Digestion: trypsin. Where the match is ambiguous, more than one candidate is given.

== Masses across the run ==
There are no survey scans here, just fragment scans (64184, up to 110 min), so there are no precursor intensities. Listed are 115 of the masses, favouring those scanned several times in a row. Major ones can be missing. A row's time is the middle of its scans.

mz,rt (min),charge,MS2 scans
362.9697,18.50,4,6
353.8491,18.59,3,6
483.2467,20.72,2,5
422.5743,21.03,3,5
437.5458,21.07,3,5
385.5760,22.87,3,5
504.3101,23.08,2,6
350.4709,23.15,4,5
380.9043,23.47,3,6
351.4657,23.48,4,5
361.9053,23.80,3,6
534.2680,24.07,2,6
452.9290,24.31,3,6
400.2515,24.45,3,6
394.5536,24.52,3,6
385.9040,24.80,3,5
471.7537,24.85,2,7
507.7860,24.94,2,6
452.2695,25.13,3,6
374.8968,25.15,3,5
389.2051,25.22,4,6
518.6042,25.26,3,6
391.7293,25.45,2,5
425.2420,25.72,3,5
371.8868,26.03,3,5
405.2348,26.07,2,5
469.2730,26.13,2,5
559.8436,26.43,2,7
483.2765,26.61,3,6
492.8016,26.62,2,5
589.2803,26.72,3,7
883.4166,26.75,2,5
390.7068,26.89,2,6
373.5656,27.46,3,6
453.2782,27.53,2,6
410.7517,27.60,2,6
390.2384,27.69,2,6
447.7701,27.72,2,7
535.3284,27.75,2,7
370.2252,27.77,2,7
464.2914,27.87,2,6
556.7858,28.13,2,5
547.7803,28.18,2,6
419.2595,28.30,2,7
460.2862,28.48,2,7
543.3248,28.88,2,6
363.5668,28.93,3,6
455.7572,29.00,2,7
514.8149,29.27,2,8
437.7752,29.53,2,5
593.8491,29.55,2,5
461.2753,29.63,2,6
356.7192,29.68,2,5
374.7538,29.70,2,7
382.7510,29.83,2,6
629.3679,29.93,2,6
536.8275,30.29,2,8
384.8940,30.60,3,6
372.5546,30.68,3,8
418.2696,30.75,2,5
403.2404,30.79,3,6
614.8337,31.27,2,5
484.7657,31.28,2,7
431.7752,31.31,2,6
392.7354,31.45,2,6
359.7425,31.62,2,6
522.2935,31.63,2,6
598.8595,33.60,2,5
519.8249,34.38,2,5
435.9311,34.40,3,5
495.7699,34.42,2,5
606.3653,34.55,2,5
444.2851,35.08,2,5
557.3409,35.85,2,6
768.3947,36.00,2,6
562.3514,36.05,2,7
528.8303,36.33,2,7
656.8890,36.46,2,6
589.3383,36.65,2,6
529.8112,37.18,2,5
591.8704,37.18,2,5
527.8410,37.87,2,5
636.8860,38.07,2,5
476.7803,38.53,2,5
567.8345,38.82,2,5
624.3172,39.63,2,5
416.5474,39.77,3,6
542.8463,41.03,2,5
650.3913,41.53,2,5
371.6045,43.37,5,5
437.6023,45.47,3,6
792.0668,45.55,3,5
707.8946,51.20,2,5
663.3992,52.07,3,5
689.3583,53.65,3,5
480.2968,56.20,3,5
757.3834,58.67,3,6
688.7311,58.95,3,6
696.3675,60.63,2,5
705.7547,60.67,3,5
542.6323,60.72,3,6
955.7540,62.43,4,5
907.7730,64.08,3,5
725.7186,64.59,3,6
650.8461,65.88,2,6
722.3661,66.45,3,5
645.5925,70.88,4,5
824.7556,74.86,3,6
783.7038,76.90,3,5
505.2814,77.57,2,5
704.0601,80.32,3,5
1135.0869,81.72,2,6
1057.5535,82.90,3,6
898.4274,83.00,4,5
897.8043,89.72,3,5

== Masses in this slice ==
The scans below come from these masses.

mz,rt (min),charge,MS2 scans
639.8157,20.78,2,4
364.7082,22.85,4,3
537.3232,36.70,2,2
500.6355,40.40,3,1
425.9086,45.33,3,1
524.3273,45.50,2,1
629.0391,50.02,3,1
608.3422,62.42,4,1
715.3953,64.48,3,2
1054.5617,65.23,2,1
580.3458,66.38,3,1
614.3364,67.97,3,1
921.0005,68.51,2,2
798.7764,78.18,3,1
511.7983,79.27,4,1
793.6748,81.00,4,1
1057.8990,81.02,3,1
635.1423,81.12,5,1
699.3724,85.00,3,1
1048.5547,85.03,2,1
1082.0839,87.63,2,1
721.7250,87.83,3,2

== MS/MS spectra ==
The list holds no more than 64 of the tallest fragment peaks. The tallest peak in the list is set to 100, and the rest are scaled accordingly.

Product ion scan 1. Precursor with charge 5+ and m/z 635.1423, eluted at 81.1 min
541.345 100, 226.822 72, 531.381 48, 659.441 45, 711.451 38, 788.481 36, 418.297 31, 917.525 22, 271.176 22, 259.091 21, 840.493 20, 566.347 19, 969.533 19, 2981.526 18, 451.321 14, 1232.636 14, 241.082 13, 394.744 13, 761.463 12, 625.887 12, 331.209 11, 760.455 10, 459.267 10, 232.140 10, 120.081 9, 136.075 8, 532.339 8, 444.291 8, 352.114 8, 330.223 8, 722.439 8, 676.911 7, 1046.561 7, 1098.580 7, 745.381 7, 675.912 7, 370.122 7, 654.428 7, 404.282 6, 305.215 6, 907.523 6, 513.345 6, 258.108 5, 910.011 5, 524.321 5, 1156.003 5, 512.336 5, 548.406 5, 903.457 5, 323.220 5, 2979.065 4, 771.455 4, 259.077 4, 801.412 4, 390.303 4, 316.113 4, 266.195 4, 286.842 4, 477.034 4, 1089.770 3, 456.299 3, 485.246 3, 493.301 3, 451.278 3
Hits:
1) [TMTpro]-VQLDFVEVNERPDLAQEYGVDK[TMTpro] | probable, 90%
Matched peaks:
566.347 → y2+
451.321 → y1+
760.455 → b4+
120.081 → imm(F)
136.075 → imm(Y)
532.339 → b2+
722.439 → y4+
404.282 → b1+
305.215 → tag ion
907.523 → b5+

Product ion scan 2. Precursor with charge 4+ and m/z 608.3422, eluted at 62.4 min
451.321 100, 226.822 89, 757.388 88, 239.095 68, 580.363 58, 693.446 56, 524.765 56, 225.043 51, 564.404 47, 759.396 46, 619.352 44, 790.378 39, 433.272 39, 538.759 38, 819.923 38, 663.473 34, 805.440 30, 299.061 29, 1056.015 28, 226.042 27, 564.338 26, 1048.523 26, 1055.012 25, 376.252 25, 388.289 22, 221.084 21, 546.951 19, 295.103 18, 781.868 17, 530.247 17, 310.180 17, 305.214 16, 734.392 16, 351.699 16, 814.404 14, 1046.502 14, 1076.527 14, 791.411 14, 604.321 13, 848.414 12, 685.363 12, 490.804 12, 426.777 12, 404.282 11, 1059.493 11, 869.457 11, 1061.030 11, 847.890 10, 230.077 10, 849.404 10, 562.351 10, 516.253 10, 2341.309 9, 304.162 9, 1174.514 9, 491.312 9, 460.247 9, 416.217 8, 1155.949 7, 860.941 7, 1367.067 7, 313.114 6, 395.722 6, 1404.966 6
Hits:
1) [TMTpro]-AGWN[Deamidated]DADK[TMTpro]NGVLEK[TMTpro] | possible, 50%
2) [TMTpro]-AGWNDADK[TMTpro]N[Deamidated]GVLEK[TMTpro] | unlikely, 35%
The fragments leave the site open.
Matched peaks for the leading candidate:
451.321 → y1+
580.363 → y2+
693.446 → y3+
619.352 → b3+
433.272 → b2+
819.923 → b10++
376.252 → b1+
305.214 → tag ion
791.411 → b9++
869.457 → b11++
849.404 → b5+
562.351 → y2-H2O+
860.941 → b11-NH3++

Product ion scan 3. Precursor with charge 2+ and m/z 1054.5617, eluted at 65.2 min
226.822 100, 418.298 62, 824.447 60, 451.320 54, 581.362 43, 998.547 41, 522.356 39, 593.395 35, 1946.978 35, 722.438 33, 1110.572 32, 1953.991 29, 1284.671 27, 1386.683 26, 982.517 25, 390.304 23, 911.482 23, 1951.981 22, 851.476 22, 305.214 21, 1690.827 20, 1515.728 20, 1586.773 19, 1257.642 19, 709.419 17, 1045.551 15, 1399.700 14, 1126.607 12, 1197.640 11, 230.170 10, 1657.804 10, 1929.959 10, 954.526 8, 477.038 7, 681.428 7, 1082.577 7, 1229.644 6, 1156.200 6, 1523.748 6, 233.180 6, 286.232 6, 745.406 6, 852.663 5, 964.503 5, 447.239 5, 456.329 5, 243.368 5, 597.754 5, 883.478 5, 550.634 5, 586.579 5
Hits:
1) [TMTpro]-LYQDSAQFEEAAK[TMTpro] | confident, 99%
Matched peaks:
418.298 → b1+
824.447 → b4+
451.320 → y1+
581.362 → b2+
998.547 → y6+
522.356 → y2+
593.395 → y3+
722.438 → y4+
1110.572 → b7+
1284.671 → y9+
1386.683 → b9+
982.517 → b6+
390.304 → a1+
911.482 → b5+
851.476 → y5+
305.214 → tag ion
1690.827 → y12+
1515.728 → b10+
1586.773 → b11+
1257.642 → b8+
709.419 → b3+
1045.551 → precursor-H2O++
1399.700 → y10+
1126.607 → y7+
1197.640 → y8+
1657.804 → b12+
954.526 → a6+
681.428 → a3+
1082.577 → a7+
1229.644 → a8+
964.503 → b6-H2O+
883.478 → a5+

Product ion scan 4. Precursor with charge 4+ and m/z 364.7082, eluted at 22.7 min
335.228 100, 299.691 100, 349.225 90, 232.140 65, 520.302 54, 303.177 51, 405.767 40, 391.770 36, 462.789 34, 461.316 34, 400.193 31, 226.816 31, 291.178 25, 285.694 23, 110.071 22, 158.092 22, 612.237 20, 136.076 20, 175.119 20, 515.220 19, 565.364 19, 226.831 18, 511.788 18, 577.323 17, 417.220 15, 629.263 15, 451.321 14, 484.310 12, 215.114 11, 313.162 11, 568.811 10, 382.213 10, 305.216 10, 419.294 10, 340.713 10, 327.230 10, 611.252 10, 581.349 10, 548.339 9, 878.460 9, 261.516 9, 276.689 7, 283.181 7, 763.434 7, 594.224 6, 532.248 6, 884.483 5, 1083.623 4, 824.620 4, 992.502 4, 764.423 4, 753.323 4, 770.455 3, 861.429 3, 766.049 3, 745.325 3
Hits:
1) [TMTpro]-RHVLNDNAGR | confident, 99%
Matched peaks:
299.691 → b2++
349.225 → b3++
232.140 → y2+
520.302 → b6++
303.177 → y3+
405.767 → b4++
462.789 → b5++
461.316 → b1+
400.193 → y4-NH3+
291.178 → b2-NH3++
110.071 → imm(H)
158.092 → y1-NH3+
175.119 → y1+
515.220 → y5-NH3+
511.788 → b6-NH3++
577.323 → b7++
417.220 → y4+
629.263 → y6-NH3+
215.114 → y2-NH3+
568.811 → b7-NH3++
305.216 → tag ion
340.713 → b3-NH3++
581.349 → b2-NH3+
532.248 → y5+

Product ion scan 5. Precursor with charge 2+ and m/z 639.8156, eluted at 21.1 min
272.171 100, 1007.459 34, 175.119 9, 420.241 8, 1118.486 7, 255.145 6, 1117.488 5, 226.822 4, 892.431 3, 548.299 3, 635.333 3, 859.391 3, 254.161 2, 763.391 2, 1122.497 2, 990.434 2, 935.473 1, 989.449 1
Hits:
1) [TMTpro]-DQSQEDPR | confident, 99%
Matched peaks:
272.171 → y2+
1007.459 → b6+
175.119 → y1+
420.241 → b1+
255.145 → y2-NH3+
892.431 → b5+
548.299 → b2+
635.333 → b3+
859.391 → y7+
254.161 → y2-H2O+
763.391 → b4+
990.434 → b6-NH3+
989.449 → b6-H2O+

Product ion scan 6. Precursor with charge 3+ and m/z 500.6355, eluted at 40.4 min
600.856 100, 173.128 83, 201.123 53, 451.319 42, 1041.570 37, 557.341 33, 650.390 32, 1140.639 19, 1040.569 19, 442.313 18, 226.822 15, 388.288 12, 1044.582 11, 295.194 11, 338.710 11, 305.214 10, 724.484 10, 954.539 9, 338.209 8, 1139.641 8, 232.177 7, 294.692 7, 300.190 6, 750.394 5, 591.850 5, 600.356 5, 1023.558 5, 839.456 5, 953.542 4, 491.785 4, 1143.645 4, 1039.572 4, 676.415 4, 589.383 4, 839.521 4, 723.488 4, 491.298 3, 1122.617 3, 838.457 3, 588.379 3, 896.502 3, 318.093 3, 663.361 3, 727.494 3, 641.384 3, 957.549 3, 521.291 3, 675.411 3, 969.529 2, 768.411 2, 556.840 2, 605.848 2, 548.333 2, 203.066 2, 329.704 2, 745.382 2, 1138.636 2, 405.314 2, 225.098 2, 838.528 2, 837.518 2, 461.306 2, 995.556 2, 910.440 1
Hits:
1) SLVSDDK[TMTpro]K[TMTpro] | confident, 98%
Matched peaks:
600.856 → y5++
173.128 → a2+
201.123 → b2+
451.319 → y1+
557.341 → y4++
650.390 → y6++
442.313 → y2++
305.214 → tag ion
300.190 → b3+
750.394 → int. SDDK[TMTpro]
591.850 → y5-H2O++
318.093 → int. SDD
663.361 → int. DDK[TMTpro]
641.384 → y6-H2O++
548.333 → y4-H2O++
203.066 → int. SD

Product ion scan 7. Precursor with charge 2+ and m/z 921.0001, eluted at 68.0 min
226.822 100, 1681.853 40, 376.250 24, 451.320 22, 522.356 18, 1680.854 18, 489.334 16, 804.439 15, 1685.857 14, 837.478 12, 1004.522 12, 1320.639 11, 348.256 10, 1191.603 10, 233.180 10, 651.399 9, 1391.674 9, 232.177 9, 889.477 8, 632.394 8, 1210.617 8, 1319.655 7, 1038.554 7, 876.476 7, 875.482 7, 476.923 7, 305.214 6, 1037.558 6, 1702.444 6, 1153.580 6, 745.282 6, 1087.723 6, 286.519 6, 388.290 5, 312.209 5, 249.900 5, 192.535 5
Hits:
1) [TMTpro]-ALEGEAEWEAK[TMTpro] | confident, 99%
Matched peaks:
376.250 → b1+
451.320 → y1+
522.356 → y2+
489.334 → b2+
804.439 → b5+
837.478 → y4+
1004.522 → b7+
348.256 → a1+
651.399 → y3+
1319.655 → b9+
1038.554 → y6+ isotope
875.482 → b6+
305.214 → tag ion
1037.558 → y6+

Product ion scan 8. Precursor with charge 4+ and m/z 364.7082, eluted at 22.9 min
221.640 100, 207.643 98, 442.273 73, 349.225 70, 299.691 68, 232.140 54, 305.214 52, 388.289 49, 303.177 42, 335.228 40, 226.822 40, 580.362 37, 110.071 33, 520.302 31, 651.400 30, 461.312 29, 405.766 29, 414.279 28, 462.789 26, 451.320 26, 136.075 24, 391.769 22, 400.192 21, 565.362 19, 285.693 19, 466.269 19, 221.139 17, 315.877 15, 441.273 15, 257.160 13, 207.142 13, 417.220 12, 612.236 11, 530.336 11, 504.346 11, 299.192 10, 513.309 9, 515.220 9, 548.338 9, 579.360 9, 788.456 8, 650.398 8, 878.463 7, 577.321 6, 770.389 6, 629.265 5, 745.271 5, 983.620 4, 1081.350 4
The same precursor as scan 4 and at about the same time. The peaks in common include scan 4's b3++, b4++, b5++, b6++, b7++, y2+, y3+ and y4+.
Hits:
1) [TMTpro]-RHVLNDNAGR | confident, 99%
Matched peaks:
349.225 → b3++
299.691 → b2++
232.140 → y2+
305.214 → tag ion
303.177 → y3+
580.362 → b2-H2O+
110.071 → imm(H)
520.302 → b6++
461.312 → b1+
405.766 → b4++
462.789 → b5++
400.192 → y4-NH3+
417.220 → y4+
515.220 → y5-NH3+
577.321 → b7++
629.265 → y6-NH3+

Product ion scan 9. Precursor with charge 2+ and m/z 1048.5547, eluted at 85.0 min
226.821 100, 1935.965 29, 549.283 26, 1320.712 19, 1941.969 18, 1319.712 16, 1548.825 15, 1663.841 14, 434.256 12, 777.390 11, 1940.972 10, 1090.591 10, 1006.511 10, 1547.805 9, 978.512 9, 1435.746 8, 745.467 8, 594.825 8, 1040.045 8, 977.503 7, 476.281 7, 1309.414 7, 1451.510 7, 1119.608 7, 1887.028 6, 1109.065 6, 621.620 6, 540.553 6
Hits:
1) [TMTpro]-EDIDSLLSLSNESLTR | probable, 90%
Matched peaks:
549.283 → b2+
1320.712 → y12+ isotope
1319.712 → y12+
434.256 → b1+
777.390 → b4+
1090.591 → b7+
1006.511 → y9+
978.512 → b6+ isotope
1040.045 → precursor-NH3++
977.503 → b6+
476.281 → y4+

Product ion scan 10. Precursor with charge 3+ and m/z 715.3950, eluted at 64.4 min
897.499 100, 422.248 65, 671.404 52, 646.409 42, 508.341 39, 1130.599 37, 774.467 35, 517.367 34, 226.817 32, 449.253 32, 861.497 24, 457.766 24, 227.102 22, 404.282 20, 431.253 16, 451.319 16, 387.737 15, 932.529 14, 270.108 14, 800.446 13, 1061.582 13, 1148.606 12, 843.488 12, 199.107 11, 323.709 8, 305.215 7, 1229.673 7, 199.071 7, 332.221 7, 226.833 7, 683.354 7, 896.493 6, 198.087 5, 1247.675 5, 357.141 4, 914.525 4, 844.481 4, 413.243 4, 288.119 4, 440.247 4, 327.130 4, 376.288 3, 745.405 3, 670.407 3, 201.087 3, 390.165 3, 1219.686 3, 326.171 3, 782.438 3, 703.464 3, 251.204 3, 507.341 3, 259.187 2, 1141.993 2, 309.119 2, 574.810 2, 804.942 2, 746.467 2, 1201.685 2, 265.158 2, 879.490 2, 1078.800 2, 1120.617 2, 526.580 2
Hits:
1) [TMTpro]-VLEQSAESVPEYGK[TMTpro] | confident, 99%
Matched peaks:
897.499 → y5+
671.404 → y3+
646.409 → b3+
508.341 → y2+
1130.599 → b8-H2O+
774.467 → b4+
517.367 → b2+
449.253 → y5++
861.497 → b5+
227.102 → int. PE
404.282 → b1+
451.319 → y1+
932.529 → b6+
270.108 → int. SAE-H2O
800.446 → y4+
1061.582 → b7+
1148.606 → b8+
843.488 → b5-H2O+
199.107 → int. PE-CO
305.215 → tag ion
1229.673 → b9-H2O+
1247.675 → b9+
914.525 → b6-H2O+
288.119 → int. SAE
440.247 → y5-H2O++
376.288 → a1+
201.087 → int. AE
390.165 → int. PEY
1219.686 → a9+
326.171 → int. VPE
782.438 → y4-H2O+
746.467 → a4+
879.490 → y5-H2O+
1120.617 → a8+

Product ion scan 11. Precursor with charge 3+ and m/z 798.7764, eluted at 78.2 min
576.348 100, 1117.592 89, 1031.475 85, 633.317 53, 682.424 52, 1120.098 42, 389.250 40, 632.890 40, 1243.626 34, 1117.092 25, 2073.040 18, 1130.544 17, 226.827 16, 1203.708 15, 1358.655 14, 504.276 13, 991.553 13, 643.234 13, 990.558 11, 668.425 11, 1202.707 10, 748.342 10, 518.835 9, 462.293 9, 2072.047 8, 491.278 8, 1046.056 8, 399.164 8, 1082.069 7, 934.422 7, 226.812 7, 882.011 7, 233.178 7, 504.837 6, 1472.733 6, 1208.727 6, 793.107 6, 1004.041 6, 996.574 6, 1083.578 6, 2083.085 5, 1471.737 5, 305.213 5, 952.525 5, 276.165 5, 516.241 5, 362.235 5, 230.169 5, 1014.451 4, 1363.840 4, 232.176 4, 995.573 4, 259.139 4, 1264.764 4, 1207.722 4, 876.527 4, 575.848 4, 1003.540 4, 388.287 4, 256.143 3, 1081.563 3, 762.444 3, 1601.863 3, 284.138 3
Hits:
1) [TMTpro]-GEK[TMTpro]IDIVPWDEDITR | confident, 99%
Matched peaks:
576.348 → b5++
1031.475 → y8+
633.317 → y5+
682.424 → b7++
389.250 → y3+
632.890 → b6++
1243.626 → y10+
1130.544 → y9+
1358.655 → y11+
504.276 → y4+
643.234 → int. PWDED
748.342 → y6+
518.835 → b4++
462.293 → b3++
491.278 → b2+
399.164 → int. PWD
934.422 → y7+
1472.733 → y12+ isotope
1004.041 → b12++ isotope
1471.737 → y12+
305.213 → tag ion
952.525 → y13++
276.165 → y2+
516.241 → y8++
362.235 → b1+
1014.451 → y8-NH3+
1363.840 → b7+
259.139 → y2-NH3+
1264.764 → b6+
1003.540 → b12++
256.143 → int. PW-CO
284.138 → int. PW

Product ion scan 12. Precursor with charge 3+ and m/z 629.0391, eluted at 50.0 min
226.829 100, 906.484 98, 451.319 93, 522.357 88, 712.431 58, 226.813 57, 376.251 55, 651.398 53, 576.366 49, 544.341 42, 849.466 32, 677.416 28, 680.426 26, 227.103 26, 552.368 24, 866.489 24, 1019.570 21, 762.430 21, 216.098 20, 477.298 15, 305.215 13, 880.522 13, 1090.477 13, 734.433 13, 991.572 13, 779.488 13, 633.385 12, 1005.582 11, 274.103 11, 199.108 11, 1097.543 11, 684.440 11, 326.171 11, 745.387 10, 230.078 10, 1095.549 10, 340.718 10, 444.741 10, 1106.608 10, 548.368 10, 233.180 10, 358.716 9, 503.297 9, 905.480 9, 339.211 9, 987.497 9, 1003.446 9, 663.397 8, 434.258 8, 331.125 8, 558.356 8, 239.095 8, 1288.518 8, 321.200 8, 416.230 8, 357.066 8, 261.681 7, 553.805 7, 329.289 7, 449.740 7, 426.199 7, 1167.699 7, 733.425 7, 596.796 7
Hits:
1) [TMTpro]-APAPAPAPEVQTK[TMTpro] | confident, 99%
Matched peaks:
451.319 → y1+
712.431 → b5+
376.251 → b1+
544.341 → b3+
680.426 → y3+
552.368 → y2+
305.215 → tag ion
880.522 → b7+
779.488 → y4+
1005.582 → y6+
684.440 → a5+
326.171 → int. PEV
340.718 → y3++
1106.608 → b9+
503.297 → y6++
663.397 → y3-NH3+

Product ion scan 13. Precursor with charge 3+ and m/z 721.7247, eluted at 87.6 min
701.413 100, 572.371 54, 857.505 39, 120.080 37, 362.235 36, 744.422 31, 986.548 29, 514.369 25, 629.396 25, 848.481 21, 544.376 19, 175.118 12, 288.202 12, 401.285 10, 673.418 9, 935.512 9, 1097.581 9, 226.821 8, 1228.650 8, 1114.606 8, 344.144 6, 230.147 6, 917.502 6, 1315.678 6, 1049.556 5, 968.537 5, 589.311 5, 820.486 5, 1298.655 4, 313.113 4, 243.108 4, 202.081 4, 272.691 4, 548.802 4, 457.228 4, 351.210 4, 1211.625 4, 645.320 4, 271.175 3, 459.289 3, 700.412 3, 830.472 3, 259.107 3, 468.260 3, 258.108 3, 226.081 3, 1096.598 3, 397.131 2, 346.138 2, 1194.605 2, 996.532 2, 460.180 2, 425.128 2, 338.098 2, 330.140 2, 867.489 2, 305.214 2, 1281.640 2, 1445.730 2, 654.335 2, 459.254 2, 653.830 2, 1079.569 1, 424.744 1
Hits:
1) [TMTpro]-GPIEFSNQELDDLIIR | confident, 99%
Matched peaks:
701.413 → b4+
572.371 → b3+
857.505 → y7+
120.080 → imm(F)
362.235 → b1+
744.422 → y6+
986.548 → y8+
514.369 → y4+
629.396 → y5+
848.481 → b5+
544.376 → a3+
175.118 → y1+
288.202 → y2+
401.285 → y3+
673.418 → a4+
935.512 → b6+
1097.581 → y9-NH3+
1228.650 → y10+
1114.606 → y9+
344.144 → int. LDD
917.502 → b6-H2O+
1315.678 → y11+
1049.556 → b7+
968.537 → y8-H2O+
820.486 → a5+
1298.655 → y11-NH3+
243.108 → int. NQ
202.081 → int. SN
548.802 → y9-H2O++
457.228 → int. LDDL
1211.625 → y10-NH3+
271.175 → y2-NH3+
459.289 → b2+
830.472 → b5-H2O+
258.108 → int. QE
1096.598 → y9-H2O+
330.140 → int. SNQ
305.214 → tag ion
1445.730 → y12-NH3+

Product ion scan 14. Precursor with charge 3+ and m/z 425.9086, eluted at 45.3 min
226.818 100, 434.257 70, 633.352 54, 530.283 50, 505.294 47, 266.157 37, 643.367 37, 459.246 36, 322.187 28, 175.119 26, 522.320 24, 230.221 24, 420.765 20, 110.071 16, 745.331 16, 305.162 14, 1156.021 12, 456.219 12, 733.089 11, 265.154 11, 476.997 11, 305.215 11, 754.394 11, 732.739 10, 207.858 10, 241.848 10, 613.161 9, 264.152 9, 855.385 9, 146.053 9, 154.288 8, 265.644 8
Hits:
1) [TMTpro]-EAQLAHFR | confident, 99%
Matched peaks:
434.257 → b1+
633.352 → b3+
530.283 → y4+
505.294 → b2+
643.367 → y5+
459.246 → y3+
322.187 → y2+
175.119 → y1+
110.071 → imm(H)
305.162 → y2-NH3+
305.215 → tag ion
754.394 → y6-NH3+
265.644 → y4++

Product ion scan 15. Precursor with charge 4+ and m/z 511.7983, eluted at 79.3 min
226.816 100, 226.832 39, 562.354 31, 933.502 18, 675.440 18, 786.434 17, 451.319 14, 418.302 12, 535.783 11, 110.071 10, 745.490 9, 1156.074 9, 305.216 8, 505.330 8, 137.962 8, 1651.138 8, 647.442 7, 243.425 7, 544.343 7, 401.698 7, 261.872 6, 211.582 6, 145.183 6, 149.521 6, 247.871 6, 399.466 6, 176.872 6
Hits:
1) [TMTpro]-ISGLVTVHFGYDK[TMTpro] | confident, 99%
Matched peaks:
562.354 → b3+
933.502 → y5+
675.440 → b4+
786.434 → y4+
451.319 → y1+
418.302 → b1+
535.783 → y6++
110.071 → imm(H)
305.216 → tag ion
505.330 → b2+
647.442 → a4+
544.343 → b3-H2O+

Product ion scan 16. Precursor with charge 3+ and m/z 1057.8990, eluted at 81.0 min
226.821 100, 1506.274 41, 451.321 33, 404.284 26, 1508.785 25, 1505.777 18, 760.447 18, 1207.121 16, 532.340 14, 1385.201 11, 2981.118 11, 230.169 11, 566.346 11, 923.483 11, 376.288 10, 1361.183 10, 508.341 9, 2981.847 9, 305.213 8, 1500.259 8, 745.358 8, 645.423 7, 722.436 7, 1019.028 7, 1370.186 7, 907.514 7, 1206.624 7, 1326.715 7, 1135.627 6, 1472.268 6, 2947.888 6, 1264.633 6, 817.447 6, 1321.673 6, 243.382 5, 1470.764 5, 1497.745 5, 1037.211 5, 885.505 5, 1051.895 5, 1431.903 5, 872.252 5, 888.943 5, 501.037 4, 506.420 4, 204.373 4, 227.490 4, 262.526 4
The same neutral mass as scan 1, in a different charge state and at about the same time. Recurring here: scan 1's b1+, b2+, b4+, b5+, y1+, y2+ and y4+.
Hits:
1) [TMTpro]-VQLDFVEVNERPDLAQEYGVDK[TMTpro] | confident, 99%
Matched peaks:
451.321 → y1+
404.284 → b1+
760.447 → b4+
1207.121 → y18++ isotope
532.340 → b2+
566.346 → y2+
923.483 → b13++
376.288 → a1+
1361.183 → b21++
305.213 → tag ion
645.423 → b3+
722.436 → y4+
1019.028 → y15++
907.514 → b5+
1206.624 → y18++
1326.715 → y9+
1135.627 → b7+
817.447 → b11++
885.505 → y5+
1051.895 → precursor-H2O+++

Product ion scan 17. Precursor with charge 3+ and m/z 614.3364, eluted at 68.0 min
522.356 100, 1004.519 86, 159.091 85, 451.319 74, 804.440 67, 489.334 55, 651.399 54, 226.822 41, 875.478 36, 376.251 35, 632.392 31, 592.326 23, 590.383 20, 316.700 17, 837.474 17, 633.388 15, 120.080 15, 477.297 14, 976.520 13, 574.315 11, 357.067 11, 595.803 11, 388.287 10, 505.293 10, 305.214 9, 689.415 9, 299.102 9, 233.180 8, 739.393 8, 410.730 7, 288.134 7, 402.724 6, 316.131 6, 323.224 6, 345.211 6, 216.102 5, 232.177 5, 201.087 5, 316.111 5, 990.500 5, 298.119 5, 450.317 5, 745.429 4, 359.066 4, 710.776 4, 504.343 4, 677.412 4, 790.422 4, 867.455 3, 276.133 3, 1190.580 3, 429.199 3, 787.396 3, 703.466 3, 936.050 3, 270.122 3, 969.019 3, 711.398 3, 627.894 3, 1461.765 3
The same neutral mass as scan 7, in a different charge state and at about the same time. Recurring here: that scan's b2+, b5+, b6+, b7+, y1+, y2+, y3+ and y4+.
Hits:
1) [TMTpro]-ALEGEAEWEAK[TMTpro] | confident, 99%
Matched peaks:
522.356 → y2+
1004.519 → b7+
159.091 → imm(W)
451.319 → y1+
804.440 → b5+
489.334 → b2+
651.399 → y3+
875.478 → b6+
376.251 → b1+
590.383 → a3+
837.474 → y4+
633.388 → y3-H2O+
976.520 → a7+
305.214 → tag ion
410.730 → y4-NH3++
288.134 → int. EW-CO
316.131 → int. EW
201.087 → int. EA
316.111 → int. EGE
298.119 → int. EW-H2O
504.343 → y2-H2O+
429.199 → int. LEGE

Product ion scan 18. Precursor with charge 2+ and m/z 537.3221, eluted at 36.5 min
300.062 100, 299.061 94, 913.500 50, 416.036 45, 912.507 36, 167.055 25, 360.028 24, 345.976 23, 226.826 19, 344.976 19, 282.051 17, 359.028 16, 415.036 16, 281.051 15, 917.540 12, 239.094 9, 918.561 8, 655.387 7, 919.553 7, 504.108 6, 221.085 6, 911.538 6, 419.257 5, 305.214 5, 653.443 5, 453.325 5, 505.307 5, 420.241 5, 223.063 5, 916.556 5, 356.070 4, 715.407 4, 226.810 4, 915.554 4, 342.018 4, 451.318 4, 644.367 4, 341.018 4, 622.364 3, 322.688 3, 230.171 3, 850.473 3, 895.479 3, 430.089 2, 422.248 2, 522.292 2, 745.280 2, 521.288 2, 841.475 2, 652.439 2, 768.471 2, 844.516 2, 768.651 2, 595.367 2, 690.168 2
Hits:
1) [TMTpro]-NPQALAR | unlikely, 25%
Matched peaks:
655.387 → y6+
419.257 → b1+
305.214 → tag ion
715.407 → b4+
644.367 → b3+

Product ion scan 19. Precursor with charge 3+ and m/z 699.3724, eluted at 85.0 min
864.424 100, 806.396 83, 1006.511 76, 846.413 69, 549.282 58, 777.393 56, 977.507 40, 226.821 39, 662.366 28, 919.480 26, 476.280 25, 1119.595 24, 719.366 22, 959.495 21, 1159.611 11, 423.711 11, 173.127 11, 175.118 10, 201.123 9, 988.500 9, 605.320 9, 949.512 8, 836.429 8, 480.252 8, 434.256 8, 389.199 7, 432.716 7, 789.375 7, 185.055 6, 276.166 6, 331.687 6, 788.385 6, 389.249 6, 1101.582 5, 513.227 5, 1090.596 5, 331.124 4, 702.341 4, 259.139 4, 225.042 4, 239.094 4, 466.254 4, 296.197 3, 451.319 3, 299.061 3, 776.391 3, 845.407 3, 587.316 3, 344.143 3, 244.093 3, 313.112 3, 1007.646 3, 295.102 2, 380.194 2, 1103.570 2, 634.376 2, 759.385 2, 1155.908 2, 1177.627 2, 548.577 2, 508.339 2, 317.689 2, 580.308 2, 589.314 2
Same neutral mass as scan 9, at another charge and at about the same time. The peaks in common include scan 9's b1+, b2+, b4+, b6+, b7+, y4+ and y9+.
Hits:
1) [TMTpro]-EDIDSLLSLSNESLTR | confident, 99%
Matched peaks:
864.424 → b5+
806.396 → y7+
1006.511 → y9+
846.413 → b5-H2O+
549.282 → b2+
777.393 → b4+
977.507 → b6+
662.366 → b3+
919.480 → y8+
476.280 → y4+
1119.595 → y10+
719.366 → y6+
959.495 → b6-H2O+
1159.611 → b8-H2O+
173.127 → int. SL-CO
175.118 → y1+
201.123 → int. SL
988.500 → y9-H2O+
605.320 → y5+
949.512 → a6+
836.429 → a5+
434.256 → b1+
789.375 → y7-NH3+
276.166 → y2+
788.385 → y7-H2O+
389.249 → y3+
1101.582 → y10-H2O+
1090.596 → b7+
331.124 → int. SNE
702.341 → y6-NH3+
259.139 → y2-NH3+
587.316 → y5-H2O+
344.143 → int. DID
244.093 → int. NE
313.112 → int. SNE-H2O
634.376 → a3+
759.385 → b4-H2O+
1177.627 → b8+

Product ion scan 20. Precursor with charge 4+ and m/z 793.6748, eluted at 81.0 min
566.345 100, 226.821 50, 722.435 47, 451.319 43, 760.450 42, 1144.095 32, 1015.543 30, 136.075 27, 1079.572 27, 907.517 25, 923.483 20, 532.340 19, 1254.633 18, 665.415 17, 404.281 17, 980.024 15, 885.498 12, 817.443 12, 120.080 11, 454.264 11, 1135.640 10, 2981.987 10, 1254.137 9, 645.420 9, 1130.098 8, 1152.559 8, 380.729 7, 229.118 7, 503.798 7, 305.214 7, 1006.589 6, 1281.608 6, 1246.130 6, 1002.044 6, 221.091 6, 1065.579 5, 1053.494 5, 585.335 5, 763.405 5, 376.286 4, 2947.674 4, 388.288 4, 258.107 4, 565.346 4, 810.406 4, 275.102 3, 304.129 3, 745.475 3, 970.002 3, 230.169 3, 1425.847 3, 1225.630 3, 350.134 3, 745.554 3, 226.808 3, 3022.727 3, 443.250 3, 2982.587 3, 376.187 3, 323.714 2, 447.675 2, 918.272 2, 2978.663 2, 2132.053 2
The same neutral mass as scan 1, in a different charge state and at about the same time. Shared peaks include that scan's b1+, b2+, b4+, b5+, y1+, y2+ and y4+.
Hits:
1) [TMTpro]-VQLDFVEVNERPDLAQEYGVDK[TMTpro] | confident, 99%
Matched peaks:
566.345 → y2+
722.435 → y4+
451.319 → y1+
760.450 → b4+
1144.095 → b17++
1015.543 → b15++
136.075 → imm(Y)
1079.572 → b16++
907.517 → b5+
923.483 → b13++
532.340 → b2+
1254.633 → b19++ isotope
665.415 → y3+
404.281 → b1+
980.024 → b14++
885.498 → y5+
817.443 → b11++
120.080 → imm(F)
1135.640 → b7+
1254.137 → b19++
645.420 → b3+
229.118 → int. LD
305.214 → tag ion
1006.589 → b6+
221.091 → int. YG
376.286 → a1+
258.107 → int. QE
1225.630 → b18++
350.134 → int. EYG
443.250 → y5++
376.187 → int. LDF

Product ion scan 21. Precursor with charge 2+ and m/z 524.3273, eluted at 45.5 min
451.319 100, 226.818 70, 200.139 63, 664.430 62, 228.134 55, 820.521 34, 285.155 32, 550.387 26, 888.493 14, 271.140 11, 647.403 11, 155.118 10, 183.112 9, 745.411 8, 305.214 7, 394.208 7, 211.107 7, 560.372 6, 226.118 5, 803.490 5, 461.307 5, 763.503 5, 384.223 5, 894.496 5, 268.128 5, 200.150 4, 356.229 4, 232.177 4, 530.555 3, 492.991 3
Hits:
1) NIGVNVK[TMTpro] | confident, 99%
Matched peaks:
451.319 → y1+
200.139 → a2+
664.430 → y3+
228.134 → b2+
820.521 → y5+
285.155 → b3+
550.387 → y2+
271.140 → int. GVN
647.403 → y3-NH3+
305.214 → tag ion
211.107 → b2-NH3+
803.490 → y5-NH3+
763.503 → y4+
384.223 → b4+
268.128 → b3-NH3+
356.229 → a4+

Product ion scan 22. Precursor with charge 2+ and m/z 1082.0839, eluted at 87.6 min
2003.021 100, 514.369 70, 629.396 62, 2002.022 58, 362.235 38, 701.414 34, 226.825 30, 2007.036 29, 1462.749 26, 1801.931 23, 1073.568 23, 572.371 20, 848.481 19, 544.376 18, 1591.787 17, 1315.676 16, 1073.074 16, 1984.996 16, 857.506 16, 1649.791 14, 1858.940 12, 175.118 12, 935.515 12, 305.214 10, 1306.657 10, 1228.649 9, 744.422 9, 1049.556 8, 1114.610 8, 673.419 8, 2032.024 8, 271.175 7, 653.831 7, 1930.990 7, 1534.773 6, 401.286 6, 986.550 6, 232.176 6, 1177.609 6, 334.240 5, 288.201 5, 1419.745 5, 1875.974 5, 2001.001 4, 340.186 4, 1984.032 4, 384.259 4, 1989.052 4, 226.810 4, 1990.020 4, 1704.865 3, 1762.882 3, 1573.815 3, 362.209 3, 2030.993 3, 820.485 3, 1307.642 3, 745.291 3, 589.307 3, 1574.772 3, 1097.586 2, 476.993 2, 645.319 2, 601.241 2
The same neutral mass as scan 13, at another charge and at about the same time. Shared peaks include scan 13's y4+, y5+, y6+, y7+, y8+, y9+, y10+ and y11+.
Hits:
1) [TMTpro]-GPIEFSNQELDDLIIR | confident, 99%
Matched peaks:
514.369 → y4+
629.396 → y5+
362.235 → b1+
701.414 → b4+
1462.749 → y12+
1801.931 → y15+
1073.568 → precursor-NH3++
572.371 → b3+
848.481 → b5+
544.376 → a3+
1591.787 → y13+
1315.676 → y11+
1073.074 → precursor-H2O++
857.506 → y7+
1649.791 → b12+
1858.940 → b14-NH3+
175.118 → y1+
935.515 → b6+
305.214 → tag ion
1306.657 → b9+
1228.649 → y10+
744.422 → y6+
1049.556 → b7+
1114.610 → y9+
673.419 → a4+
271.175 → y2-NH3+
1534.773 → b11+
401.286 → y3+
986.550 → y8+
1177.609 → b8+
334.240 → a1+
288.201 → y2+
1419.745 → b10+
1875.974 → b14+
340.186 → int. PIE
384.259 → y3-NH3+
1989.052 → b15+
1704.865 → y14+
1762.882 → b13+
820.485 → a5+
1574.772 → y13-NH3+
1097.586 → y9-NH3+

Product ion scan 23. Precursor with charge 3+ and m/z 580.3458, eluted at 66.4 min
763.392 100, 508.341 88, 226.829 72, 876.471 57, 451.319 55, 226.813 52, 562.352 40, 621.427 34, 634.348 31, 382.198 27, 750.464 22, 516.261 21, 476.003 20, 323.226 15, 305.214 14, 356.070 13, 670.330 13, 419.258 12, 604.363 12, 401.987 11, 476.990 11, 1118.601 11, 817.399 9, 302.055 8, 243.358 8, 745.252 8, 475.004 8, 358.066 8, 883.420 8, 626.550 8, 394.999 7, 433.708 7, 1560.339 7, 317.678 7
Hits:
1) [TMTpro]-NSQELIELGK[TMTpro] | confident, 99%
Matched peaks:
763.392 → b4+
508.341 → y2+
876.471 → b5+
451.319 → y1+
621.427 → y3+
634.348 → b3+
750.464 → y4+
305.214 → tag ion
419.258 → b1+
1118.601 → b7+

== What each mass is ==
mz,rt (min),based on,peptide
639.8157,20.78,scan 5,[TMTpro]-DQSQEDPR
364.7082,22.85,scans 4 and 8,[TMTpro]-RHVLNDNAGR
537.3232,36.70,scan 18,[TMTpro]-NPQALAR (only a guess)
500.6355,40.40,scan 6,SLVSDDK[TMTpro]K[TMTpro]
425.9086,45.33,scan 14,[TMTpro]-EAQLAHFR
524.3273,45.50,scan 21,NIGVNVK[TMTpro]
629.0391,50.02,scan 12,[TMTpro]-APAPAPAPEVQTK[TMTpro]
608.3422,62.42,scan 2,[TMTpro]-AGWN[Deamidated]DADK[TMTpro]NGVLEK[TMTpro] (site uncertain)
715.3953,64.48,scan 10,[TMTpro]-VLEQSAESVPEYGK[TMTpro]
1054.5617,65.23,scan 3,[TMTpro]-LYQDSAQFEEAAK[TMTpro]
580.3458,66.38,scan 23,[TMTpro]-NSQELIELGK[TMTpro]
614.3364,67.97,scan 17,[TMTpro]-ALEGEAEWEAK[TMTpro]
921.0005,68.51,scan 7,[TMTpro]-ALEGEAEWEAK[TMTpro]
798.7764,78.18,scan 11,[TMTpro]-GEK[TMTpro]IDIVPWDEDITR
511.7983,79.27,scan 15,[TMTpro]-ISGLVTVHFGYDK[TMTpro]
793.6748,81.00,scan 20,[TMTpro]-VQLDFVEVNERPDLAQEYGVDK[TMTpro]
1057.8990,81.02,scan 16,[TMTpro]-VQLDFVEVNERPDLAQEYGVDK[TMTpro]
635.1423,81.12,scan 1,[TMTpro]-VQLDFVEVNERPDLAQEYGVDK[TMTpro]
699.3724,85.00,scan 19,[TMTpro]-EDIDSLLSLSNESLTR
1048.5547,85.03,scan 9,[TMTpro]-EDIDSLLSLSNESLTR
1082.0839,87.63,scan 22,[TMTpro]-GPIEFSNQELDDLIIR
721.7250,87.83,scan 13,[TMTpro]-GPIEFSNQELDDLIIR